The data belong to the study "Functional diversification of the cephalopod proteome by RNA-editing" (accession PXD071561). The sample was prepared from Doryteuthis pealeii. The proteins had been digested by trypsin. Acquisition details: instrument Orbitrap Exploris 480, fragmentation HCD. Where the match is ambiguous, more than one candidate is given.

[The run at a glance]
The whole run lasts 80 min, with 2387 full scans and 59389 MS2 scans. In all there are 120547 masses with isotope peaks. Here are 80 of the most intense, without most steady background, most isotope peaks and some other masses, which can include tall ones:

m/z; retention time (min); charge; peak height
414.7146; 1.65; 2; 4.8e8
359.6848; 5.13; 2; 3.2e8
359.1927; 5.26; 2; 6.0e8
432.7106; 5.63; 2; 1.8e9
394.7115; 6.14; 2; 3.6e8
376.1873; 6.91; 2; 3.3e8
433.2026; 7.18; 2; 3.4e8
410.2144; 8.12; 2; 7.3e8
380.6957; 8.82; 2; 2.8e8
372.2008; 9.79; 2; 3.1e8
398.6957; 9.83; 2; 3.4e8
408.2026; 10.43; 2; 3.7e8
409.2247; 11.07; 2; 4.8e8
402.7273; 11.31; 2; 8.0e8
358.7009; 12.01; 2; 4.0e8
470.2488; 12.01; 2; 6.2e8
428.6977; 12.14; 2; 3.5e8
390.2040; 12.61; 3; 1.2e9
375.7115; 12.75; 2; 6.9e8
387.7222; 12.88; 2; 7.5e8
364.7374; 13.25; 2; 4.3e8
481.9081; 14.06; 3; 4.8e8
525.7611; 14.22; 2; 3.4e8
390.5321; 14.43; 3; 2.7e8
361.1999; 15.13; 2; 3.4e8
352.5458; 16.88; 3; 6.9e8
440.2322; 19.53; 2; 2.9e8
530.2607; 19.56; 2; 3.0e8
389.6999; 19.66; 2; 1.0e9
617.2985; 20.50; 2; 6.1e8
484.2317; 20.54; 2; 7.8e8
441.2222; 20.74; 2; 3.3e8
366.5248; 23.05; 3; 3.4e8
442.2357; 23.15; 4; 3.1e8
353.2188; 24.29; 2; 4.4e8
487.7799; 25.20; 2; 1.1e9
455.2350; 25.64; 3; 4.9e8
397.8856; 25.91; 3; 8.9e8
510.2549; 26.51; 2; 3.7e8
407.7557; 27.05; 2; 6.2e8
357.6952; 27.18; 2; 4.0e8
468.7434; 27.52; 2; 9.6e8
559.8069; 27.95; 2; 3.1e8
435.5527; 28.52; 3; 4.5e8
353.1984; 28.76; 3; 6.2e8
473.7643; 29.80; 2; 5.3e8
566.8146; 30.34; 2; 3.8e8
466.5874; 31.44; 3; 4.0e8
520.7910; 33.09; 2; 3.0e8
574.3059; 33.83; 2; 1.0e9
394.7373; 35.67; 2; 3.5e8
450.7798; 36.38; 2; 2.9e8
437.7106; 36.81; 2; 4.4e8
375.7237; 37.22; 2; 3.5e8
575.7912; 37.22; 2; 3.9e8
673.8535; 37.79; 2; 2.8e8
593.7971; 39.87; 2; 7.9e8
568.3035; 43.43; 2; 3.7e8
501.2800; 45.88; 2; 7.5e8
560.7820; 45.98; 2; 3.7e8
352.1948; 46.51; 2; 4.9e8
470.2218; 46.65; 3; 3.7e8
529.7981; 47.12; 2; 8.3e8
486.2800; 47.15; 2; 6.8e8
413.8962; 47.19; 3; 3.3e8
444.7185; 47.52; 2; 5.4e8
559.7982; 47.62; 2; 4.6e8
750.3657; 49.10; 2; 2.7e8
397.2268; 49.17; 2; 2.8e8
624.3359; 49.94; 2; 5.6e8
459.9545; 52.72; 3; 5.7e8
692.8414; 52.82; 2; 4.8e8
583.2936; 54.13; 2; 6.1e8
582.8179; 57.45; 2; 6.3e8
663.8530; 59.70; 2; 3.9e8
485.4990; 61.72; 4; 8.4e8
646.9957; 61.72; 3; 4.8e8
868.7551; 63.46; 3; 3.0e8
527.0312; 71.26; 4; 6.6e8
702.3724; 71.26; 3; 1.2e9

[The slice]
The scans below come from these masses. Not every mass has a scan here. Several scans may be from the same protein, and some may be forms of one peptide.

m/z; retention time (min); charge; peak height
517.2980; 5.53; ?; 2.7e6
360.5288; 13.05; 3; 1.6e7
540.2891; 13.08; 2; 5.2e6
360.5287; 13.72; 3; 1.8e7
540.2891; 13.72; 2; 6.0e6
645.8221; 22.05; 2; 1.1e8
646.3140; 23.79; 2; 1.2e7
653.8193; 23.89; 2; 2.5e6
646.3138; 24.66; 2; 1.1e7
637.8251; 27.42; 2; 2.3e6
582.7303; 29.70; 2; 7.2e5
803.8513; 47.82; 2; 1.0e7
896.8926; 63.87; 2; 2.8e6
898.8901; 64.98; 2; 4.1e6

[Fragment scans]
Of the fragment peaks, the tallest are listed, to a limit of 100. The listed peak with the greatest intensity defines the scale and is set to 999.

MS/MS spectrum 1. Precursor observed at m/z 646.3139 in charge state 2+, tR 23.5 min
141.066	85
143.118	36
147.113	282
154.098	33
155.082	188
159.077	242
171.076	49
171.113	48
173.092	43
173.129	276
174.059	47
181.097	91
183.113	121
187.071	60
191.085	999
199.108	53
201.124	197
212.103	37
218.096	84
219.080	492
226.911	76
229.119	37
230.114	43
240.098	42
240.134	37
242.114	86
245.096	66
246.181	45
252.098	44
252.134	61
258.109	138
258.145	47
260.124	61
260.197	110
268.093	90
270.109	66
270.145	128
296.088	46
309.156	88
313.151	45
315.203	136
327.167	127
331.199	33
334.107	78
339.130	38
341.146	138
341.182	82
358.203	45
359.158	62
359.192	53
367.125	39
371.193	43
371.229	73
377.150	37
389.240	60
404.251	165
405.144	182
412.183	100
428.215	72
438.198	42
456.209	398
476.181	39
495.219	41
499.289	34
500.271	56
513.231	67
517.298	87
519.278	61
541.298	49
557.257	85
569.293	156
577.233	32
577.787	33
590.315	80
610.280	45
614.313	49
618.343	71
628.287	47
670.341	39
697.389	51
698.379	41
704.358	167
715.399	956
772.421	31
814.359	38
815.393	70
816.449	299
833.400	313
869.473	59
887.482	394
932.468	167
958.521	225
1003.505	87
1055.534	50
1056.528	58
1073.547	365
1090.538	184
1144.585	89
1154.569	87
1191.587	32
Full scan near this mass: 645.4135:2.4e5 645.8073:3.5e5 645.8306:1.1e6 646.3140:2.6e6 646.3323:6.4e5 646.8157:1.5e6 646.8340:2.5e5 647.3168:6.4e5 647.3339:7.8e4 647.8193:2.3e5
Peak annotations: y1 +K = 147.113, y2 +I = 260.197, y3 +E = 389.240, y4 +Q = 517.298, y5 +T = 618.343, y6 +P = 715.399, y6++ = 358.203, y7 +T = 816.449, y8 +A = 887.482, y9 +A = 958.521, y10 +N(+0.98) = 1073.547, y11 +A = 1144.585, b2 +M(+15.99)A = 219.080, b3 +N(+0.98) = 334.107, b4 +A = 405.144, b5 +A = 476.181, b6 +T = 577.233, y3-H2O = 371.229, y4-H2O = 499.289, y4-NH3 = 500.271, y6-H2O = 697.389, y6-NH3 = 698.379, y8-H2O = 869.473, y10-H2O = 1055.534, y10-NH3 = 1056.528, b2-CH4SO = 155.082, b3-CH4SO = 270.109, b4-CH4SO = 341.146, b5-CH4SO = 412.183, b6-CH4SO = 513.231, b7-CH4SO = 610.280, a2 = 191.085, a4 = 377.150, precursor-CH4SO++ = 614.313, internal-AN(+0.98)-CO = 159.077, internal-TP-CO = 171.113, internal-AT = 173.092, internal-TP-H2O = 181.097, internal-AN(+0.98) = 187.071, internal-TP = 199.108, internal-TQ-H2O = 212.103, internal-TQ = 230.114, internal-QE-H2O = 240.098, internal-ATP-H2O = 252.134, internal-QE = 258.109, internal-ATP = 270.145, internal-PTQ-H2O = 309.156, internal-PTQ = 327.167, internal-AATP = 341.182, internal-TQE = 359.158, internal-QEI = 371.193, internal-TPTQ = 428.215, internal-PTQE = 456.209, internal-PTQEI = 569.293
Potential peptides:
1. M(+15.99)AN(+0.98)AATPTQEIK | almost certain, 99%
Protein: Sodium/calcium exchanger regulatory protein 1 (C4N147, Doryteuthis pealeii)

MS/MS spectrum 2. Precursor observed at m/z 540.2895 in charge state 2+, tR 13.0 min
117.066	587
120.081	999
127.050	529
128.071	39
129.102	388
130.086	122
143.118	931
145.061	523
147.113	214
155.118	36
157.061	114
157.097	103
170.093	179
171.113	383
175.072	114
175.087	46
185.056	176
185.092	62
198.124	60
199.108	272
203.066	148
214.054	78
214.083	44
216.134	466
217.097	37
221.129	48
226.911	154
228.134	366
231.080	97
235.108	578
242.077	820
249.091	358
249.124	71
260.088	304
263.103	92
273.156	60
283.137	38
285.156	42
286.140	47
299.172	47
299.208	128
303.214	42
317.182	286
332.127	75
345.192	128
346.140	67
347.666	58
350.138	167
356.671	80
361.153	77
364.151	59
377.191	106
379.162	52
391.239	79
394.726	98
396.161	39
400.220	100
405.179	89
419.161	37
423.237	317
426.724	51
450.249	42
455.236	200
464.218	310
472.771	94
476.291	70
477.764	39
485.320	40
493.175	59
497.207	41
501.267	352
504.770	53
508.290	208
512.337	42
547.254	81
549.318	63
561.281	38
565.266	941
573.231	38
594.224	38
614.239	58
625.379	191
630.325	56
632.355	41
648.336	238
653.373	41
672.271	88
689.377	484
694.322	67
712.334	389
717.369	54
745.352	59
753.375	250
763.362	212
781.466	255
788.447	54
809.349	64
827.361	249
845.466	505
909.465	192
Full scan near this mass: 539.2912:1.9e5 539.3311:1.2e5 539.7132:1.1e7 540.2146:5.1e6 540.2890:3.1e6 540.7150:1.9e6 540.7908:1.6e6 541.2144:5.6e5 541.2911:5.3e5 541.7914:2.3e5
Peak annotations: y1 +K = 147.113, y2 +R = 303.214, y3 +M(+15.99) = 450.249, y4 +V = 549.318, y6 +GM(+15.99) = 753.375, y6++ = 377.191, y7++ +V = 426.724, y8 +G = 909.465, y8++ = 455.236, y9++ +V = 504.770, b2 +AV = 171.113, b3 +G = 228.134, b7 = 630.325, y1-H2O = 129.102, y1-NH3 = 130.086, y4-CH4SO = 485.320, y5-CH4SO = 632.355, y6-CH4SO = 689.377, y6-CH4SO++ = 345.192, y7-CH4SO = 788.447, y7-CH4SO++ = 394.726, y8-CH4SO = 845.466, y8-CH4SO++ = 423.237, y9-CH4SO++ = 472.771, a2 = 143.118, precursor-CH4SO++ = 508.290
Potential peptides:
1. AVGVGM(+15.99)VM(+15.99)RK | almost certain, 99%
Protein: Sodium/calcium exchanger regulatory protein 1 (C4N147, Doryteuthis pealeii)

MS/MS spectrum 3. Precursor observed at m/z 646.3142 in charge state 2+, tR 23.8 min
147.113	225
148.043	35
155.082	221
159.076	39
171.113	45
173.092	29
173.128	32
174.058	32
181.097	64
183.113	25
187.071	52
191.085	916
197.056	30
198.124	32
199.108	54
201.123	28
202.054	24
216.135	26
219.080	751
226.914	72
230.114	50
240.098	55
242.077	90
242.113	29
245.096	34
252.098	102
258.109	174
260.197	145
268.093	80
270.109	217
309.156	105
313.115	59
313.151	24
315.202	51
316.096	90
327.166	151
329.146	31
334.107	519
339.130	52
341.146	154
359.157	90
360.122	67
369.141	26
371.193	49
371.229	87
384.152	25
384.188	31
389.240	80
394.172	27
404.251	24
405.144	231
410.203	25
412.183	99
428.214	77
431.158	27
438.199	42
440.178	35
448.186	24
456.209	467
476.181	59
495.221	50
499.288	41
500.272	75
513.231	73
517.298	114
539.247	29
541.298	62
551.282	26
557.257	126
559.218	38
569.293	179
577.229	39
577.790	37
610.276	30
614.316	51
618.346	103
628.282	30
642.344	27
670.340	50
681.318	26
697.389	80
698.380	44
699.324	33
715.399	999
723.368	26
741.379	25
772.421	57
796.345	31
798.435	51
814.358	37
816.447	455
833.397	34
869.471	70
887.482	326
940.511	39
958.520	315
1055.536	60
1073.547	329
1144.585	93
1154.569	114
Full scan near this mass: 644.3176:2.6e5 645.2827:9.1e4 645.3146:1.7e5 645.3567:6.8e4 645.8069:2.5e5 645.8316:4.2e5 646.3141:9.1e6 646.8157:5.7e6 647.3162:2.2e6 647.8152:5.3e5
The same precursor as scan 1 and at about the same time. Shared peaks include that scan's y4, y5, y6, y7, y8, y9, y10 and y11.
Peak annotations: y1 +K = 147.113, y2 +I = 260.197, y3 +E = 389.240, y4 +Q = 517.298, y5 +T = 618.346, y6 +P = 715.399, y7 +T = 816.447, y8 +A = 887.482, y9 +A = 958.520, y10 +N(+0.98) = 1073.547, y11 +A = 1144.585, b2 +M(+15.99)A = 219.080, b3 +N(+0.98) = 334.107, b4 +A = 405.144, b5 +A = 476.181, b6 +T = 577.229, y3-H2O = 371.229, y4-H2O = 499.288, y4-NH3 = 500.272, y6-H2O = 697.389, y7-H2O = 798.435, y8-H2O = 869.471, y9-H2O = 940.511, y10-H2O = 1055.536, b2-CH4SO = 155.082, b3-CH4SO = 270.109, b3-H2O = 316.096, b4-CH4SO = 341.146, b5-CH4SO = 412.183, b6-CH4SO = 513.231, b6-H2O = 559.218, a2 = 191.085, a5 = 448.186, precursor-CH4SO++ = 614.316, internal-AN(+0.98)-CO = 159.076, internal-TP-CO = 171.113, internal-AT = 173.092, internal-TP-H2O = 181.097, internal-AN(+0.98) = 187.071, internal-TP = 199.108, internal-TQ = 230.114, internal-QE-H2O = 240.098, internal-QE = 258.109, internal-PTQ-H2O = 309.156, internal-PTQ = 327.166, internal-AN(+0.98)AA = 329.146, internal-TQE = 359.157, internal-QEI = 371.193, internal-TPTQ = 428.214, internal-PTQE = 456.209, internal-PTQEI = 569.293
Potential peptides:
1. M(+15.99)AN(+0.98)AATPTQEIK | almost certain, 99%
Protein: Sodium/calcium exchanger regulatory protein 1 (C4N147, Doryteuthis pealeii)

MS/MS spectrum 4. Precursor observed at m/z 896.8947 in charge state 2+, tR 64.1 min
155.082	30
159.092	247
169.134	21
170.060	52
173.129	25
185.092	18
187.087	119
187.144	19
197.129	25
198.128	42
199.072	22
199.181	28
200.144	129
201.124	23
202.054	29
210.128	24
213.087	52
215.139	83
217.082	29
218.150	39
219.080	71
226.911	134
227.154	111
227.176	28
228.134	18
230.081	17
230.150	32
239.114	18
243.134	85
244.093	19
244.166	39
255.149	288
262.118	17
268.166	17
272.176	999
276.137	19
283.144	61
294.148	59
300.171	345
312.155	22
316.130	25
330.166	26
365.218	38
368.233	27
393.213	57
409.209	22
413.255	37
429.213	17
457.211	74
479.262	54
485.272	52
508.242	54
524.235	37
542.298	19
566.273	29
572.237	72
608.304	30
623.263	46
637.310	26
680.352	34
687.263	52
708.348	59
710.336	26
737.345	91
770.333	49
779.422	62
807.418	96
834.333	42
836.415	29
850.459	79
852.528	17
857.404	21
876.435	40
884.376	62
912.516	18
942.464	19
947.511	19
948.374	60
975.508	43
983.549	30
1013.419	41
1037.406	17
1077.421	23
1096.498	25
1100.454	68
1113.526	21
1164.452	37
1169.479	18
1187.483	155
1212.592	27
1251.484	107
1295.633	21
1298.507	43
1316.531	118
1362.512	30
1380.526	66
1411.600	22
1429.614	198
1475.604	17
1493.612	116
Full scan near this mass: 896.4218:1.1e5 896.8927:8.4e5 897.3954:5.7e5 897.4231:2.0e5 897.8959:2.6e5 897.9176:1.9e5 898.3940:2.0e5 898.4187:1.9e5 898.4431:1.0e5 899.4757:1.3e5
Peak annotations: y2 +M(+15.99)K = 294.148, y3 +Y = 457.211, y4 +D = 572.237, y5 +D = 687.263, y6 +F = 834.333, y7 +N = 948.374, y8 +E = 1077.421, y9 +S = 1164.452, y10 +S = 1251.484, y11 +E = 1380.526, y12 +L = 1493.612, b2 +WI = 300.171, b3 +L = 413.255, b4 +E = 542.298, y2-CH4SO = 230.150, y2-H2O = 276.137, y3-CH4SO = 393.213, y4-CH4SO = 508.242, y5-CH4SO = 623.263, y6-CH4SO = 770.333, y7-CH4SO = 884.376, y8-CH4SO = 1013.419, y9-CH4SO = 1100.454, y10-CH4SO = 1187.483, y11-CH4SO = 1316.531, y11-H2O = 1362.512, y12-CH4SO = 1429.614, y12-H2O = 1475.604, a2 = 272.176, internal-LES-H2O = 312.155, internal-LES = 330.166, W immonium = 159.092
Potential peptides:
1. WILESSENFDDYM(+15.99)K | almost certain, 99%
Protein: Sodium/calcium exchanger regulatory protein 1 (C4N147, Doryteuthis pealeii)

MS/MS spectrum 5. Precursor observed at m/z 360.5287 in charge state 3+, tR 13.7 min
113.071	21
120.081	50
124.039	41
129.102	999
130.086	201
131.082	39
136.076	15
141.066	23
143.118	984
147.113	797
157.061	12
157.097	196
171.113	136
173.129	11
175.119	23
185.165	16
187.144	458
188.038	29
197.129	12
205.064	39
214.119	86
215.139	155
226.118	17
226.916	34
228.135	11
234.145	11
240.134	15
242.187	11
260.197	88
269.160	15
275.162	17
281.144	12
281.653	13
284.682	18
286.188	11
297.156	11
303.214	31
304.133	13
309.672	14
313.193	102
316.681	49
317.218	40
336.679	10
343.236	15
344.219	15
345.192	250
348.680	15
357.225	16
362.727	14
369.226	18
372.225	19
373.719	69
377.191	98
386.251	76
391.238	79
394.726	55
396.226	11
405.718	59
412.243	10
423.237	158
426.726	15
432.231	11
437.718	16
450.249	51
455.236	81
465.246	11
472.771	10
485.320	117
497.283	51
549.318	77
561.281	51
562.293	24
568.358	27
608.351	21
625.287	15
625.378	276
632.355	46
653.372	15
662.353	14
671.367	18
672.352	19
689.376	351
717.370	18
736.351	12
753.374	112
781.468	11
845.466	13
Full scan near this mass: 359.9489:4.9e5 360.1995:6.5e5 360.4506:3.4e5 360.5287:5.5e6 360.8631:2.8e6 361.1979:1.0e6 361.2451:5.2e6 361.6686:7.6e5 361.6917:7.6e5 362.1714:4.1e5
The same neutral mass as scan 2, in a different charge state. Shared peaks include that scan's y1, y2, y3, y4, y6, y6++, y7++ and y8++.
Peak annotations: y1 +K = 147.113, y2 +R = 303.214, y3 +M(+15.99) = 450.249, y4 +V = 549.318, y4++ = 275.162, y5++ +M(+15.99) = 348.680, y6 +G = 753.374, y6++ = 377.191, y7++ +V = 426.726, y8++ +G = 455.236, b2 +AV = 171.113, b3 +G = 228.135, y1-H2O = 129.102, y1-NH3 = 130.086, y2-NH3 = 286.188, y3-CH4SO = 386.251, y4-CH4SO = 485.320, y5-CH4SO = 632.355, y5-CH4SO++ = 316.681, y6-CH4SO = 689.376, y6-NH3 = 736.351, y6-CH4SO++ = 345.192, y7-CH4SO++ = 394.726, y8-CH4SO = 845.466, y8-CH4SO++ = 423.237, a2 = 143.118, internal-GVG = 214.119, internal-VGM(+15.99) = 304.133
Potential peptides:
1. AVGVGM(+15.99)VM(+15.99)RK | almost certain, 99%
Protein: Sodium/calcium exchanger regulatory protein 1 (C4N147, Doryteuthis pealeii)

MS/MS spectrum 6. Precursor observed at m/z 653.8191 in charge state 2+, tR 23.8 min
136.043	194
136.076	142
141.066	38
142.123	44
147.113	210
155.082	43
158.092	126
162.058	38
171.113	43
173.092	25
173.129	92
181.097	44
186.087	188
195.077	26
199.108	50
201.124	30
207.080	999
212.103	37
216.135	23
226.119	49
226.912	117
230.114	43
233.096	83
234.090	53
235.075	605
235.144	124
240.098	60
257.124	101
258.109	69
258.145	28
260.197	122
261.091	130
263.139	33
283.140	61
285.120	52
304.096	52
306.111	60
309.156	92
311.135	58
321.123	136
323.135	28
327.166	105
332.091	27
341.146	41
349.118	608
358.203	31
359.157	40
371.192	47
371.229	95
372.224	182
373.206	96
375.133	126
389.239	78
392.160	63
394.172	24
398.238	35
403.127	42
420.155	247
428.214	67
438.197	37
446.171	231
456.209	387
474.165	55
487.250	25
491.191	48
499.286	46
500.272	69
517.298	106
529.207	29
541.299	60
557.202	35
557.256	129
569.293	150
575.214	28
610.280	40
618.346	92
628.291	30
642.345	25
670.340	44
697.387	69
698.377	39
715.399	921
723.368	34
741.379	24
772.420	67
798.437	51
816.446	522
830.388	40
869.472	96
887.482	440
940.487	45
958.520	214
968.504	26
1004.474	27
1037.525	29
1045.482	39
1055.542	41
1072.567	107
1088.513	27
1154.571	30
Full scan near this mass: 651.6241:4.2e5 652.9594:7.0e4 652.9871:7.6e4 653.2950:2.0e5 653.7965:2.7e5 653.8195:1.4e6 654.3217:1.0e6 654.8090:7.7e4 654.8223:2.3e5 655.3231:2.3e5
Against scan 3, this peptide measures about 15.01 Da heavier. Shared peaks include that scan's y2, y3, y4, y5, y6, y7, y8 and y9. Moved by the same mass: scan 3's b3 to 349.118, b4 to 420.155, b5 to 491.191.
Peak annotations: y1 +K = 147.113, y2 +I = 260.197, y3 +E = 389.239, y4 +Q = 517.298, y5 +T = 618.346, y6 +P = 715.399, y6++ = 358.203, y7 +T = 816.446, y8 +A = 887.482, y9 +A = 958.520, y10 +N = 1072.567, b2 +M(+31.99)A = 235.075, b3 +N = 349.118, b4 +A = 420.155, b5 +A = 491.191, y3-H2O = 371.229, y4-H2O = 499.286, y4-NH3 = 500.272, y6-H2O = 697.387, y6-NH3 = 698.377, y7-H2O = 798.437, y8-H2O = 869.472, y10-NH3 = 1055.542, b3-NH3 = 332.091, b4-NH3 = 403.127, b5-NH3 = 474.165, b6-NH3 = 575.214, a1 = 136.043, a2 = 207.080, a3 = 321.123, a4 = 392.160, internal-AT-H2O = 155.082, internal-AN-CO = 158.092, internal-TP-CO = 171.113, internal-AT = 173.092, internal-TP-H2O = 181.097, internal-AN = 186.087, internal-TP = 199.108, internal-TQ-H2O = 212.103, internal-TQ = 230.114, internal-QE-H2O = 240.098, internal-ANA = 257.124, internal-QE = 258.109, internal-PTQ-H2O = 309.156, internal-PTQ = 327.166, internal-TQE-H2O = 341.146, internal-TQE = 359.157, internal-QEI = 371.192, internal-TPTQ = 428.214, internal-PTQE = 456.209, internal-PTQEI = 569.293
Potential peptides:
1. M(+31.99)ANAATPTQEIK | highly likely, 85%
2. another sequence or form | less likely, 15%
Protein: Sodium/calcium exchanger regulatory protein 1 (C4N147, Doryteuthis pealeii)

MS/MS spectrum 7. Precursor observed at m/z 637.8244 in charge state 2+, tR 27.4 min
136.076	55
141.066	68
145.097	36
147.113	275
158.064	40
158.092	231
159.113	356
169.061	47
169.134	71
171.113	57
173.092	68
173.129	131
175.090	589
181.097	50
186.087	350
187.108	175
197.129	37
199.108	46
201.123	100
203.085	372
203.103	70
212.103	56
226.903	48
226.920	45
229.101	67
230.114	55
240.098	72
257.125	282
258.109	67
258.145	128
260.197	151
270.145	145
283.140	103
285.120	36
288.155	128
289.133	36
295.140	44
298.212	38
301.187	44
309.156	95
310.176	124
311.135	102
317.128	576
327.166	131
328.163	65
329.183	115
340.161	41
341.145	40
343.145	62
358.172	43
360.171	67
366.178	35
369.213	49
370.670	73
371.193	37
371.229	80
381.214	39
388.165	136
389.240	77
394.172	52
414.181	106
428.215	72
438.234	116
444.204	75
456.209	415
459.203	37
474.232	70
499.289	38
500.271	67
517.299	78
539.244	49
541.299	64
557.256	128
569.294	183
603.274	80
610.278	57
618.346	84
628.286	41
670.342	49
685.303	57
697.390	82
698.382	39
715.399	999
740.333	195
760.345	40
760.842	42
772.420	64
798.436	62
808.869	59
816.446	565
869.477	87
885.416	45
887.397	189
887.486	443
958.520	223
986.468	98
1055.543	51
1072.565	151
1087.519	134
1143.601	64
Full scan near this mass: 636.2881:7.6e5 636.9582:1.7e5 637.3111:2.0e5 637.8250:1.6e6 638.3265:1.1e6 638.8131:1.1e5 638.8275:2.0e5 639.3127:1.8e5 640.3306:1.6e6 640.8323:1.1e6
Against scan 6, this peptide measures about 31.99 Da lighter. Shared peaks include scan 6's y3, y4, y5, y6, y7, y8, y9 and y10. Shifted by that mass: that scan's b2 to 203.085, b3 to 317.128, b4 to 388.165, b5 to 459.203.
Peak annotations: y1 +K = 147.113, y2 +I = 260.197, y3 +E = 389.240, y4 +Q = 517.299, y5 +T = 618.346, y6 +P = 715.399, y7 +T = 816.446, y8 +A = 887.486, y9 +A = 958.520, y10 +N = 1072.565, y11 +A = 1143.601, b2 +MA = 203.085, b3 +N = 317.128, b4 +A = 388.165, b5 +A = 459.203, y3-H2O = 371.229, y4-H2O = 499.289, y4-NH3 = 500.271, y6-H2O = 697.390, y7-H2O = 798.436, y8-H2O = 869.477, y10-NH3 = 1055.543, b8-H2O = 740.333, a2 = 175.090, a3 = 289.133, a4 = 360.171, internal-AT-CO = 145.097, internal-AN-CO = 158.092, internal-TP-CO = 171.113, internal-AT = 173.092, internal-TP-H2O = 181.097, internal-AN = 186.087, internal-TP = 199.108, internal-TQ-H2O = 212.103, internal-TQ = 230.114, internal-QE-H2O = 240.098, internal-ANA = 257.125, internal-QE = 258.109, internal-ATP = 270.145, internal-PTQ-H2O = 309.156, internal-PTQ = 327.166, internal-ANAA = 328.163, internal-NAAT = 358.172, internal-QEI = 371.193, internal-TPTQ = 428.215, internal-PTQE = 456.209, internal-PTQEI = 569.294
Potential peptides:
1. MANAATPTQEIK | almost certain, 99%
Protein: Sodium/calcium exchanger regulatory protein 1 (C4N147, Doryteuthis pealeii)

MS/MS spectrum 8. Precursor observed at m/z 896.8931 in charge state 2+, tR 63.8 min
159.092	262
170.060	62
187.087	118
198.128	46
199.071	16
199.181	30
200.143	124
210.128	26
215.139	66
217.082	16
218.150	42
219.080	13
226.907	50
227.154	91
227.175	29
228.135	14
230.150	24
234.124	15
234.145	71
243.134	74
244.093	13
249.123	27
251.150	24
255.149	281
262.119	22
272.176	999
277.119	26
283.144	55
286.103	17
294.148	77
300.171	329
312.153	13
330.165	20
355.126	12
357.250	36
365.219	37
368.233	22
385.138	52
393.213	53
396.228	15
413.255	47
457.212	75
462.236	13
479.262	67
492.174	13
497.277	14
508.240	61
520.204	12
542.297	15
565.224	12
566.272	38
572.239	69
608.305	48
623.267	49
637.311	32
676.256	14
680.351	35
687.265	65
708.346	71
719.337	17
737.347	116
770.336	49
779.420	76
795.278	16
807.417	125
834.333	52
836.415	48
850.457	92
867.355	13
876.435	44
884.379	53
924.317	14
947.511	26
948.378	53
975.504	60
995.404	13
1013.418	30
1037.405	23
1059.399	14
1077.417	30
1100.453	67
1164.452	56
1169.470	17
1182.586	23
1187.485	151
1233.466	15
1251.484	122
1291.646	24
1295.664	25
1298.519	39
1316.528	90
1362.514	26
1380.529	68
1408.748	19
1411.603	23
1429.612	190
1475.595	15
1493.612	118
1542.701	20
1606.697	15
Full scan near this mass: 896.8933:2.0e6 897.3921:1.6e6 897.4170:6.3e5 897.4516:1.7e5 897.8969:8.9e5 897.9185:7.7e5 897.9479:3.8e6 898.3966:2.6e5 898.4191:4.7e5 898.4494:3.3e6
Same precursor as scan 4 and at about the same time. Recurring here: that scan's y5, y6, y7, y8, y9, y10, y11 and y12.
Peak annotations: y2 +M(+15.99)K = 294.148, y3 +Y = 457.212, y4 +D = 572.239, y5 +D = 687.265, y6 +F = 834.333, y7 +N = 948.378, y8 +E = 1077.417, y9 +S = 1164.452, y10 +S = 1251.484, y11 +E = 1380.529, y12 +L = 1493.612, y13 +I = 1606.697, b2 +WI = 300.171, b3 +L = 413.255, b4 +E = 542.297, y2-CH4SO = 230.150, y2-NH3 = 277.119, y3-CH4SO = 393.213, y4-CH4SO = 508.240, y5-CH4SO = 623.267, y6-CH4SO = 770.336, y7-CH4SO = 884.379, y8-CH4SO = 1013.418, y8-H2O = 1059.399, y9-CH4SO = 1100.453, y10-CH4SO = 1187.485, y10-H2O = 1233.466, y11-CH4SO = 1316.528, y11-H2O = 1362.514, y12-CH4SO = 1429.612, y12-H2O = 1475.595, y13-CH4SO = 1542.701, a2 = 272.176, internal-ES-H2O = 199.071, internal-IL-CO = 199.181, internal-LE-CO = 215.139, internal-ES = 217.082, internal-IL = 227.175, internal-NF-CO = 234.124, internal-LE = 243.134, internal-EN = 244.093, internal-NF = 262.119, internal-LES-H2O = 312.153, internal-LES = 330.165, internal-NFDD = 492.174, W immonium = 159.092
Potential peptides:
1. WILESSENFDDYM(+15.99)K | almost certain, 99%
Protein: Sodium/calcium exchanger regulatory protein 1 (C4N147, Doryteuthis pealeii)

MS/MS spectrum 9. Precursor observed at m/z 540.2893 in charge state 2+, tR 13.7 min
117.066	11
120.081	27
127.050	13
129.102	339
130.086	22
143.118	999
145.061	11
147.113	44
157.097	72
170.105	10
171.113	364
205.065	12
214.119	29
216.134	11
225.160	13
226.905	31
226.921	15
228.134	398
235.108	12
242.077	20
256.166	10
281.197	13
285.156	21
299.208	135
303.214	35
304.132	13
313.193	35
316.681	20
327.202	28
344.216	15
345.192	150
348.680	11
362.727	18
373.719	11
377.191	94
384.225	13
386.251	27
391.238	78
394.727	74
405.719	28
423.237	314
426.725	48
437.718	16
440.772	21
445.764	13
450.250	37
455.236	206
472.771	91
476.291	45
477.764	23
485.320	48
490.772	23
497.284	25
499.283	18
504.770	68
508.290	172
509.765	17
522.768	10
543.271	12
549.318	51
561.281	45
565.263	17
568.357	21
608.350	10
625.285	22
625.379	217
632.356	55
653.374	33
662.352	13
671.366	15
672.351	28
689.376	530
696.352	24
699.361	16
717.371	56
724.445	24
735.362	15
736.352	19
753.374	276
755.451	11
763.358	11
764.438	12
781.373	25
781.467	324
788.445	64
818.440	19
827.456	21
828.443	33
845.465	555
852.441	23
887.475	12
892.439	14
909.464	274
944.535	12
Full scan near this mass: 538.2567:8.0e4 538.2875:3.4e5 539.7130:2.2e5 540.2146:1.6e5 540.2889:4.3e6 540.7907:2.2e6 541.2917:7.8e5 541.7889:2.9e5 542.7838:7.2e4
The same neutral mass as scan 5, at another charge and at about the same time. Recurring here: that scan's y2, y3, y4, y5++, y6, y6++, y7++ and y8++.
Peak annotations: y1 +K = 147.113, y2 +R = 303.214, y3 +M(+15.99) = 450.250, y4 +V = 549.318, y5 +M(+15.99) = 696.352, y5++ = 348.680, y6 +G = 753.374, y6++ = 377.191, y7 +V = 852.441, y7++ = 426.725, y8 +G = 909.464, y8++ = 455.236, y9++ +V = 504.770, b2 +AV = 171.113, b3 +G = 228.134, b4 +V = 327.202, b5 +G = 384.225, y1-H2O = 129.102, y1-NH3 = 130.086, y3-CH4SO = 386.251, y4-CH4SO = 485.320, y5-CH4SO = 632.356, y5-CH4SO++ = 316.681, y6-CH4SO = 689.376, y6-NH3 = 736.352, y6-CH4SO++ = 345.192, y7-CH4SO = 788.445, y7-CH4SO++ = 394.727, y8-CH4SO = 845.465, y8-NH3 = 892.439, y8-CH4SO++ = 423.237, y9-CH4SO = 944.535, y9-CH4SO++ = 472.771, a2 = 143.118, a4 = 299.208, precursor-CH4SO++ = 508.290, internal-VG = 157.097, internal-GM(+15.99) = 205.065, internal-GVG = 214.119, internal-VGV = 256.166, internal-VGM(+15.99) = 304.132
Potential peptides:
1. AVGVGM(+15.99)VM(+15.99)RK | almost certain, 99%
Protein: Sodium/calcium exchanger regulatory protein 1 (C4N147, Doryteuthis pealeii)

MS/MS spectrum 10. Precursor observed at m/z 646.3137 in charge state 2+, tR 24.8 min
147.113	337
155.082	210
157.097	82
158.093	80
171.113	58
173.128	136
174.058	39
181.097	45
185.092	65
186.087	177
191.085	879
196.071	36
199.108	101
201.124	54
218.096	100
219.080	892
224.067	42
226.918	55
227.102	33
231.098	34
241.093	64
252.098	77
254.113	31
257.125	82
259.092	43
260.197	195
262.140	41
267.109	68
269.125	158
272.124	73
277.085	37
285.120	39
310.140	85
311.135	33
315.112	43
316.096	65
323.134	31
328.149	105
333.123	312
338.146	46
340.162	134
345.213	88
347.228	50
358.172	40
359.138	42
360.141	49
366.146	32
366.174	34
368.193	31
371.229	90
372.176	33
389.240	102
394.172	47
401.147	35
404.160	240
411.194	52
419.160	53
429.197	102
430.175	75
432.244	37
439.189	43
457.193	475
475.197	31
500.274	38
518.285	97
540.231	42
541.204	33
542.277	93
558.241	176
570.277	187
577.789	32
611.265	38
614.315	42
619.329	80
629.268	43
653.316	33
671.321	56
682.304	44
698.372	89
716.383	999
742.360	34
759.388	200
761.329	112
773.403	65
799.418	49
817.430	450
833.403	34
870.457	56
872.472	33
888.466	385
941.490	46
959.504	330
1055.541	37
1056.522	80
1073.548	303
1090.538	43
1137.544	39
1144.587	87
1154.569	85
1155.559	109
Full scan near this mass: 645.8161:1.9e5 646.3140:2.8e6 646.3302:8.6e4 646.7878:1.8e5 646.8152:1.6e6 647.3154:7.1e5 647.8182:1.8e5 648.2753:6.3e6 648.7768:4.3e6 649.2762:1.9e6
Same precursor as scan 1. A modification may sit on another residue here, which would move the fragments between the two sites. Shared peaks include scan 1's b2, y1, y2, y3, y10 and y11.
Peak annotations: y1 +K = 147.113, y2 +I = 260.197, y3 +E = 389.240, y4 +Q(+0.98) = 518.285, y5 +T = 619.329, y6 +P = 716.383, y7 +T = 817.430, y8 +A = 888.466, y9 +A = 959.504, y10 +N = 1073.548, y11 +A = 1144.587, b2 +M(+15.99)A = 219.080, b3 +N = 333.123, b4 +A = 404.160, b5 +A = 475.197, y3-H2O = 371.229, y4-H2O = 500.274, y6-H2O = 698.372, y7-H2O = 799.418, y8-H2O = 870.457, y9-H2O = 941.490, y10-H2O = 1055.541, y10-NH3 = 1056.522, b2-CH4SO = 155.082, b3-CH4SO = 269.125, b3-H2O = 315.112, b3-NH3 = 316.096, b4-CH4SO = 340.162, a2 = 191.085, precursor-CH4SO++ = 614.315, internal-AN-CO = 158.093, internal-TP-CO = 171.113, internal-TP-H2O = 181.097, internal-AN = 186.087, internal-TP = 199.108, internal-TQ(+0.98) = 231.098, internal-ANA = 257.125, internal-Q(+0.98)E = 259.092, internal-PTQ(+0.98)-H2O = 310.140, internal-PTQ(+0.98) = 328.149, internal-NAAT = 358.172, internal-TQ(+0.98)E = 360.141, internal-Q(+0.98)EI = 372.176, internal-TPTQ(+0.98) = 429.197, internal-PTQ(+0.98)E = 457.193, internal-PTQ(+0.98)EI = 570.277
Potential peptides:
1. M(+15.99)ANAATPTQ(+0.98)EIK | almost certain, 99%
Protein: Sodium/calcium exchanger regulatory protein 1 (C4N147, Doryteuthis pealeii)

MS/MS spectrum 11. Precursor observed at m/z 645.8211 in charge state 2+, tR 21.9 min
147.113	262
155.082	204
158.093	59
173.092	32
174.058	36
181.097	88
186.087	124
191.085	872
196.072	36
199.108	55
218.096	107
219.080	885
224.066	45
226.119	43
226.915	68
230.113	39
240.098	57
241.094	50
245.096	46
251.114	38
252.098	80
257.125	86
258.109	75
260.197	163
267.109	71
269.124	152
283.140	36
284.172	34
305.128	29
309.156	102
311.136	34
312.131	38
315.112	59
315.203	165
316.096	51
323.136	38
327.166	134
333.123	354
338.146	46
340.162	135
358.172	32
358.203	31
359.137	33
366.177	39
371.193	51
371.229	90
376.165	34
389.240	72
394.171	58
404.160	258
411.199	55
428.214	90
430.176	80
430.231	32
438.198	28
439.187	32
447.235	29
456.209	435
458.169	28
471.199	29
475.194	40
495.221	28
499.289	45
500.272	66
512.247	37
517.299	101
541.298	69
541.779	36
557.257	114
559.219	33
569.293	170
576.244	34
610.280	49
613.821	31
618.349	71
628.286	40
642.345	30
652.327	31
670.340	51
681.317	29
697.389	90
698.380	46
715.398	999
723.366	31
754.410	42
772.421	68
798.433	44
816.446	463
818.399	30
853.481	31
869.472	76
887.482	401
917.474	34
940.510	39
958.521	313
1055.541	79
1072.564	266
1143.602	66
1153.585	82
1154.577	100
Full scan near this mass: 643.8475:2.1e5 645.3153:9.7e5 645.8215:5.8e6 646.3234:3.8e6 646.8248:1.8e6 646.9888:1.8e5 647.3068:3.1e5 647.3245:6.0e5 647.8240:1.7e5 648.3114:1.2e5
Relative to scan 10, this peptide measures about 0.99 Da lighter. Shared peaks include that scan's b2, b3, b4, b5, y1, y2 and y3. Shifted by that mass: scan 10's y4 to 517.299, y5 to 618.349, y6 to 715.398, y7 to 816.446, y8 to 887.482.
Peak annotations: y1 +K = 147.113, y2 +I = 260.197, y3 +E = 389.240, y4 +Q = 517.299, y5 +T = 618.349, y6 +P = 715.398, y6++ = 358.203, y7 +T = 816.446, y8 +A = 887.482, y9 +A = 958.521, y10 +N = 1072.564, y11 +A = 1143.602, b2 +M(+15.99)A = 219.080, b3 +N = 333.123, b4 +A = 404.160, b5 +A = 475.194, b6 +T = 576.244, y3-H2O = 371.229, y4-H2O = 499.289, y4-NH3 = 500.272, y6-H2O = 697.389, y7-H2O = 798.433, y8-H2O = 869.472, y9-H2O = 940.510, y10-NH3 = 1055.541, b2-CH4SO = 155.082, b3-CH4SO = 269.124, b3-H2O = 315.112, b3-NH3 = 316.096, b4-CH4SO = 340.162, b5-CH4SO = 411.199, b5-NH3 = 458.169, b6-CH4SO = 512.247, b6-NH3 = 559.219, a2 = 191.085, a3 = 305.128, a4 = 376.165, precursor-CH4SO++ = 613.821, internal-AN-CO = 158.093, internal-AT = 173.092, internal-TP-H2O = 181.097, internal-AN = 186.087, internal-TP = 199.108, internal-TQ = 230.113, internal-QE-H2O = 240.098, internal-ANA = 257.125, internal-QE = 258.109, internal-PTQ-H2O = 309.156, internal-PTQ = 327.166, internal-NAAT = 358.172, internal-QEI = 371.193, internal-TPTQ = 428.214, internal-PTQE = 456.209, internal-PTQEI = 569.293
Potential peptides:
1. M(+15.99)ANAATPTQEIK | almost certain, 99%
Protein: Sodium/calcium exchanger regulatory protein 1 (C4N147, Doryteuthis pealeii)

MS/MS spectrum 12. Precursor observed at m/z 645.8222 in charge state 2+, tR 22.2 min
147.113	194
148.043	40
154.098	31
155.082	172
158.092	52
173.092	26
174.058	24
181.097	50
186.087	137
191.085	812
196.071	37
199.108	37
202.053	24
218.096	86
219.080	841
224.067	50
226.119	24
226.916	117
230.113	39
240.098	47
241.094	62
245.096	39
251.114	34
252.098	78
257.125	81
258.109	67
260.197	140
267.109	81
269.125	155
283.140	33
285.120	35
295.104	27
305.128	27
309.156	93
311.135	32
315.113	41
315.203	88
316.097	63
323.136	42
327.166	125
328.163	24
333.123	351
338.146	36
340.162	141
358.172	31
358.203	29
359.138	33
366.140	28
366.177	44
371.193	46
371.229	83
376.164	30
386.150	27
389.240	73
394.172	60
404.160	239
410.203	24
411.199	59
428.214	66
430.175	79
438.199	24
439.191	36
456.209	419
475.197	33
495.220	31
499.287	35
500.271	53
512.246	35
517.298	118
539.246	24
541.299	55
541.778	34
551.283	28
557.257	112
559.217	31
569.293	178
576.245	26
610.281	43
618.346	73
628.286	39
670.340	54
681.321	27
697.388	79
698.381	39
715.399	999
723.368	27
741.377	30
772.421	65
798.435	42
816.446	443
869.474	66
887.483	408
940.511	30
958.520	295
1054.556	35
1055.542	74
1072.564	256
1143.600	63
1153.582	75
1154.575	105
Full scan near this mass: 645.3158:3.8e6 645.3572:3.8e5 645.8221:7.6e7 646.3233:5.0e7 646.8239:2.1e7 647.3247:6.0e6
Same precursor as scan 11 and at about the same time. Recurring here: scan 11's y5, y6, y6++, y7, y8, y9, y10 and y11.
Peak annotations: y1 +K = 147.113, y2 +I = 260.197, y3 +E = 389.240, y4 +Q = 517.298, y5 +T = 618.346, y6 +P = 715.399, y6++ = 358.203, y7 +T = 816.446, y8 +A = 887.483, y9 +A = 958.520, y10 +N = 1072.564, y11 +A = 1143.600, b2 +M(+15.99)A = 219.080, b3 +N = 333.123, b4 +A = 404.160, b5 +A = 475.197, b6 +T = 576.245, y3-H2O = 371.229, y4-H2O = 499.287, y4-NH3 = 500.271, y6-H2O = 697.388, y7-H2O = 798.435, y8-H2O = 869.474, y9-H2O = 940.511, y10-H2O = 1054.556, y10-NH3 = 1055.542, b2-CH4SO = 155.082, b3-CH4SO = 269.125, b3-H2O = 315.113, b3-NH3 = 316.097, b4-CH4SO = 340.162, b4-H2O = 386.150, b5-CH4SO = 411.199, b6-CH4SO = 512.246, b6-NH3 = 559.217, a2 = 191.085, a3 = 305.128, a4 = 376.164, internal-AN-CO = 158.092, internal-AT = 173.092, internal-TP-H2O = 181.097, internal-AN = 186.087, internal-TP = 199.108, internal-TQ = 230.113, internal-QE-H2O = 240.098, internal-ANA = 257.125, internal-QE = 258.109, internal-PTQ-H2O = 309.156, internal-PTQ = 327.166, internal-ANAA = 328.163, internal-NAAT = 358.172, internal-QEI = 371.193, internal-TPTQ = 428.214, internal-PTQE = 456.209, internal-PTQEI = 569.293
Potential peptides:
1. M(+15.99)ANAATPTQEIK | almost certain, 99%
Protein: Sodium/calcium exchanger regulatory protein 1 (C4N147, Doryteuthis pealeii)

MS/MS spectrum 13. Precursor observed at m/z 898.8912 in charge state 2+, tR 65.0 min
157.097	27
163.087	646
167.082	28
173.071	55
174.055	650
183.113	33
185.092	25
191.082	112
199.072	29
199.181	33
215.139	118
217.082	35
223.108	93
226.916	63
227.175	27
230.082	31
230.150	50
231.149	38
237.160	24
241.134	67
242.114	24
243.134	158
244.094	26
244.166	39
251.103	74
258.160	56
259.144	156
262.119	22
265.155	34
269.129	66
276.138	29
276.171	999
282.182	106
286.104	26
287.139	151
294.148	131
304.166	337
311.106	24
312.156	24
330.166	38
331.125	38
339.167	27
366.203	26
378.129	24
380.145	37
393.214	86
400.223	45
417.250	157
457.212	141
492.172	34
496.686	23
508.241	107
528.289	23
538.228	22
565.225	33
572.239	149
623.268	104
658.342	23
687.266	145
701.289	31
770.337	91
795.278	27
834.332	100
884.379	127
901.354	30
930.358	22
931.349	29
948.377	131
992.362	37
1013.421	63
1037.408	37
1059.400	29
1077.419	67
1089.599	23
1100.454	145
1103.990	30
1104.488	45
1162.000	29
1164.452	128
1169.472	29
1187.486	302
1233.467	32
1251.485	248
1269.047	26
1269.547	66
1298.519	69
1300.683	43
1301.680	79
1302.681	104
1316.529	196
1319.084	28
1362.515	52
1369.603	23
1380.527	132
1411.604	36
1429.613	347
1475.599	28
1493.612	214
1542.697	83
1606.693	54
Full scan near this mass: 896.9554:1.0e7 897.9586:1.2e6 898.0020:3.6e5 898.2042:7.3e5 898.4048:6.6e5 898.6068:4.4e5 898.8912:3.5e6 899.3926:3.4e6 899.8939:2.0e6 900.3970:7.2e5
Against scan 4, this peptide measures about 3.99 Da heavier. The peaks in common include that scan's y5, y6, y7, y8, y9, y10, y11 and y12. Shifted by that mass: scan 4's b2 to 304.166, b3 to 417.250.
Peak annotations: y2 +M(+15.99)K = 294.148, y3 +Y = 457.212, y4 +D = 572.239, y5 +D = 687.266, y6 +F = 834.332, y7 +N = 948.377, y8 +E = 1077.419, y9 +S = 1164.452, y10 +S = 1251.485, y11 +E = 1380.527, y12 +L = 1493.612, y13 +I = 1606.693, b2 +W(+3.99)I = 304.166, b3 +L = 417.250, y2-CH4SO = 230.150, y2-H2O = 276.138, y3-CH4SO = 393.214, y4-CH4SO = 508.241, y5-CH4SO = 623.268, y6-CH4SO = 770.337, y7-CH4SO = 884.379, y7-NH3 = 931.349, y8-CH4SO = 1013.421, y8-H2O = 1059.400, y9-CH4SO = 1100.454, y10-CH4SO = 1187.486, y10-H2O = 1233.467, y11-CH4SO = 1316.529, y11-H2O = 1362.515, y12-CH4SO = 1429.613, y12-H2O = 1475.599, y13-CH4SO = 1542.697, a1 = 163.087, a2 = 276.171, internal-ES-H2O = 199.072, internal-IL-CO = 199.181, internal-LE-CO = 215.139, internal-ES = 217.082, internal-IL = 227.175, internal-LE = 243.134, internal-EN = 244.094, internal-NF = 262.119, internal-YM(+15.99) = 311.106, internal-LES-H2O = 312.156, internal-LES = 330.166, internal-SEN = 331.125, internal-FDD = 378.129, internal-NFDD = 492.172
Potential peptides:
1. W(+3.99)ILESSENFDDYM(+15.99)K | highly likely, 90%
Protein: Sodium/calcium exchanger regulatory protein 1 (C4N147, Doryteuthis pealeii)

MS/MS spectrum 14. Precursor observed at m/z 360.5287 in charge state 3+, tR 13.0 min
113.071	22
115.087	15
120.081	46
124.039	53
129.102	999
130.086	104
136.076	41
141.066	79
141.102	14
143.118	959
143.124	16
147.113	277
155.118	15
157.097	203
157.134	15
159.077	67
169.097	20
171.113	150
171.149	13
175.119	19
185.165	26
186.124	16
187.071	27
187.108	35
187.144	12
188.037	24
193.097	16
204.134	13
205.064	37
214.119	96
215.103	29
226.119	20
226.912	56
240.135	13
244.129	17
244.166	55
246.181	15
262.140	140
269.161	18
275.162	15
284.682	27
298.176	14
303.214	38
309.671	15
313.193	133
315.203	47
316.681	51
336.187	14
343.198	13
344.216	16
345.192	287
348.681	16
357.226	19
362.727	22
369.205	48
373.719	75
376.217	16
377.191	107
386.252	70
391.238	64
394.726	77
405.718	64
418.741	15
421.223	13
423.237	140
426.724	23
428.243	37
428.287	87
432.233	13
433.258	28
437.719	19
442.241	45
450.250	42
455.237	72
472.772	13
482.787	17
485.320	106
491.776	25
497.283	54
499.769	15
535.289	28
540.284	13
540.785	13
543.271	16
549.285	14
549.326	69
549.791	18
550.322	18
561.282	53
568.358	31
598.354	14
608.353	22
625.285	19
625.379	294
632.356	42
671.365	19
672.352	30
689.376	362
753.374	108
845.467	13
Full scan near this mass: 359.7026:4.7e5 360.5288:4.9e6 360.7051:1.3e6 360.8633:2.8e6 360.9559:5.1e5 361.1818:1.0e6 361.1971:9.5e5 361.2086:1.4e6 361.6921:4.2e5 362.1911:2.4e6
Same precursor as scan 5. The peaks in common include scan 5's y2, y3, y4++, y5++, y6, y6++, y7++ and y8++.
Peak annotations: y1 +K = 147.113, y2 +R = 303.214, y3 +M(+15.99) = 450.250, y4++ +V = 275.162, y5++ +M(+15.99) = 348.681, y6 +G = 753.374, y6++ = 377.191, y7++ +V = 426.724, y8++ +G = 455.237, b2 +AV = 171.113, y1-H2O = 129.102, y1-NH3 = 130.086, y3-CH4SO = 386.252, y4-CH4SO = 485.320, y5-CH4SO = 632.356, y5-CH4SO++ = 316.681, y6-CH4SO = 689.376, y6-CH4SO++ = 345.192, y7-CH4SO++ = 394.726, y8-CH4SO = 845.467, y8-CH4SO++ = 423.237, a2 = 143.118, internal-GVG = 214.119
Potential peptides:
1. AVGVGM(+15.99)VM(+15.99)RK | almost certain, 99%
Protein: Sodium/calcium exchanger regulatory protein 1 (C4N147, Doryteuthis pealeii)

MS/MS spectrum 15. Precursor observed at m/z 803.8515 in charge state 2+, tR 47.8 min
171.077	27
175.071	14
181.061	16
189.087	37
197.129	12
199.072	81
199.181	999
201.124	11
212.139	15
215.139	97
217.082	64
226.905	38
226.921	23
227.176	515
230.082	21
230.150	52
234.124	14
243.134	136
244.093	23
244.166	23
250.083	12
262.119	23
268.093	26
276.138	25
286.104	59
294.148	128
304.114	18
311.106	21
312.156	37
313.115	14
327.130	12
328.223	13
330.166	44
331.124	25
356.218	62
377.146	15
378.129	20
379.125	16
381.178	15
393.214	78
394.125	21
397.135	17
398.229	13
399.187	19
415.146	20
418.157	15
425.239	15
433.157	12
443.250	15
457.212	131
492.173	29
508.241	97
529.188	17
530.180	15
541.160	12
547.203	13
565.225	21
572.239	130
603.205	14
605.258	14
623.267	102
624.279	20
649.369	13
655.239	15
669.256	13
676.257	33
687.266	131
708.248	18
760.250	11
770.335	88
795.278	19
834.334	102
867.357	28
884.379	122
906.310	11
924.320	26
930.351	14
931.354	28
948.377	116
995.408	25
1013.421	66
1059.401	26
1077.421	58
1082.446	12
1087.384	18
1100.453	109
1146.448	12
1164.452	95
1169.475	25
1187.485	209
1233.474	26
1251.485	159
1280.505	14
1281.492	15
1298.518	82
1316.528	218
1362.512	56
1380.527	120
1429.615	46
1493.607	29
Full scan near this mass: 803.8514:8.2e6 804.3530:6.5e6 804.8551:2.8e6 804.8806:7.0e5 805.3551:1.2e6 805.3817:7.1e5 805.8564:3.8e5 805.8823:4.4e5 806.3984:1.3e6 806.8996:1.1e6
Compared with scan 8, the neutral mass is about 186.08 Da lighter. Recurring here: scan 8's y5, y6, y7, y8, y9, y10, y11 and y12. Moved by the same mass: scan 8's b3 to 227.176 (b2 here), b4 to 356.218 (b3 here).
Peak annotations: y2 +M(+15.99)K = 294.148, y3 +Y = 457.212, y4 +D = 572.239, y5 +D = 687.266, y6 +F = 834.334, y7 +N = 948.377, y8 +E = 1077.421, y9 +S = 1164.452, y10 +S = 1251.485, y11 +E = 1380.527, y12 +L = 1493.607, b2 +IL = 227.176, b3 +E = 356.218, b4 +S = 443.250, y2-CH4SO = 230.150, y2-H2O = 276.138, y3-CH4SO = 393.214, y4-CH4SO = 508.241, y5-CH4SO = 623.267, y5-H2O = 669.256, y6-CH4SO = 770.335, y7-CH4SO = 884.379, y7-NH3 = 931.354, y8-CH4SO = 1013.421, y8-H2O = 1059.401, y9-CH4SO = 1100.453, y9-H2O = 1146.448, y10-CH4SO = 1187.485, y10-H2O = 1233.474, y11-CH4SO = 1316.528, y11-H2O = 1362.512, y12-CH4SO = 1429.615, b4-H2O = 425.239, a2 = 199.181, a3 = 328.223, internal-SS = 175.071, internal-ES-CO = 189.087, internal-ES-H2O = 199.072, internal-LE-CO = 215.139, internal-ES = 217.082, internal-NF-CO = 234.124, internal-LE = 243.134, internal-EN = 244.093, internal-NF = 262.119, internal-ESS-H2O = 286.104, internal-ESS = 304.114, internal-YM(+15.99) = 311.106, internal-LES-H2O = 312.156, internal-SEN-H2O = 313.115, internal-LES = 330.166, internal-SEN = 331.124, internal-NFD = 377.146, internal-FDD = 378.129, internal-DDY = 394.125, internal-SSEN = 418.157, internal-ESSE = 433.157, internal-NFDD = 492.173, internal-DDYM(+15.99) = 541.160
Potential peptides:
1. ILESSENFDDYM(+15.99)K | almost certain, 99%
Protein: Sodium/calcium exchanger regulatory protein 1 (C4N147, Doryteuthis pealeii)

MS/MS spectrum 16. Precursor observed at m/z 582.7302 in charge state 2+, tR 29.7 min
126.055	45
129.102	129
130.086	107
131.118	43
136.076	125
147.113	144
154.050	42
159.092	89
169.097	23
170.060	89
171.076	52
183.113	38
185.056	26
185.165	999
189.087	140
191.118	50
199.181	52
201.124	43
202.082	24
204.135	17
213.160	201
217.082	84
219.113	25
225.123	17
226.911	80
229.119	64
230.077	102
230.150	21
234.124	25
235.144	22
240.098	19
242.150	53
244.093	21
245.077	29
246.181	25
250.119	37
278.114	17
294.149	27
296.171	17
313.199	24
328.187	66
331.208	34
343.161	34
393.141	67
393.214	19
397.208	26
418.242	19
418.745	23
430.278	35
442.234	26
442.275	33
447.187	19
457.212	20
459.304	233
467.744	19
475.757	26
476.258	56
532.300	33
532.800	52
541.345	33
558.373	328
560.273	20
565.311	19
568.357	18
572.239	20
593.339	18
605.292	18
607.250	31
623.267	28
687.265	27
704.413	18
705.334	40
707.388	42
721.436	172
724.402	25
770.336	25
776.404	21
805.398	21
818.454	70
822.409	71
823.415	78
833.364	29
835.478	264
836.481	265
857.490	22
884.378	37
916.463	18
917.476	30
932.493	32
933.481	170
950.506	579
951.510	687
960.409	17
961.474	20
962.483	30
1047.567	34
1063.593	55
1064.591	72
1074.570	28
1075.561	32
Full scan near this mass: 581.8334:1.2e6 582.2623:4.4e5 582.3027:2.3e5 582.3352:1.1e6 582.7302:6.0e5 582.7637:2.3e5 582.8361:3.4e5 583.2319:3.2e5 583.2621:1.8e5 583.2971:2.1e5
Against scan 15, this peptide measures about 442.24 Da lighter. Shared peaks include scan 15's y2, y3, y4 and y5.
Peak annotations: y1 +K = 147.113, y2 +M(+15.99) = 294.149, y3 +Y = 457.212, y4 +D = 572.239, y5 +D = 687.265, b2 +SE = 217.082, y1-H2O = 129.102, y1-NH3 = 130.086, y2-CH4SO = 230.150, y3-CH4SO = 393.214, y5-CH4SO = 623.267, y6-CH4SO = 770.336, y7-CH4SO = 884.378, a2 = 189.087, Y immonium = 136.076
Potential peptides:
1. SENFDDYM(+15.99)K | highly likely, 90%
Protein: Sodium/calcium exchanger regulatory protein 1 (C4N147, Doryteuthis pealeii)

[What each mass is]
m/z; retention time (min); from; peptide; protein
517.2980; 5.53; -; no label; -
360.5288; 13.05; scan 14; AVGVGM(+15.99)VM(+15.99)RK; Sodium/calcium exchanger regulatory protein 1 (C4N147)
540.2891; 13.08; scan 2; AVGVGM(+15.99)VM(+15.99)RK; Sodium/calcium exchanger regulatory protein 1 (C4N147)
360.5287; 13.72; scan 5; AVGVGM(+15.99)VM(+15.99)RK; Sodium/calcium exchanger regulatory protein 1 (C4N147)
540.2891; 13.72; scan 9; AVGVGM(+15.99)VM(+15.99)RK; Sodium/calcium exchanger regulatory protein 1 (C4N147)
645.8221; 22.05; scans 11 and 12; M(+15.99)ANAATPTQEIK; Sodium/calcium exchanger regulatory protein 1 (C4N147)
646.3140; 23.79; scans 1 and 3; M(+15.99)AN(+0.98)AATPTQEIK; Sodium/calcium exchanger regulatory protein 1 (C4N147)
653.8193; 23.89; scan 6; M(+31.99)ANAATPTQEIK; Sodium/calcium exchanger regulatory protein 1 (C4N147)
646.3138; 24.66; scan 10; M(+15.99)ANAATPTQ(+0.98)EIK; Sodium/calcium exchanger regulatory protein 1 (C4N147)
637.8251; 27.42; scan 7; MANAATPTQEIK; Sodium/calcium exchanger regulatory protein 1 (C4N147)
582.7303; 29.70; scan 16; SENFDDYM(+15.99)K; Sodium/calcium exchanger regulatory protein 1 (C4N147)
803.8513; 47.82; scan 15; ILESSENFDDYM(+15.99)K; Sodium/calcium exchanger regulatory protein 1 (C4N147)
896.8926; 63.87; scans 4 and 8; WILESSENFDDYM(+15.99)K; Sodium/calcium exchanger regulatory protein 1 (C4N147)
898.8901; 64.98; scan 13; W(+3.99)ILESSENFDDYM(+15.99)K; Sodium/calcium exchanger regulatory protein 1 (C4N147)

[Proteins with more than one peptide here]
- Scans 1, 2, 3, 4, 5, 6, 7, 8, 9, 10, 11, 12, 13, 14, 15 and 16: 5 peptides of Sodium/calcium exchanger regulatory protein 1 (C4N147, Doryteuthis pealeii). These scans cover residues 9-44 of its 132 residues.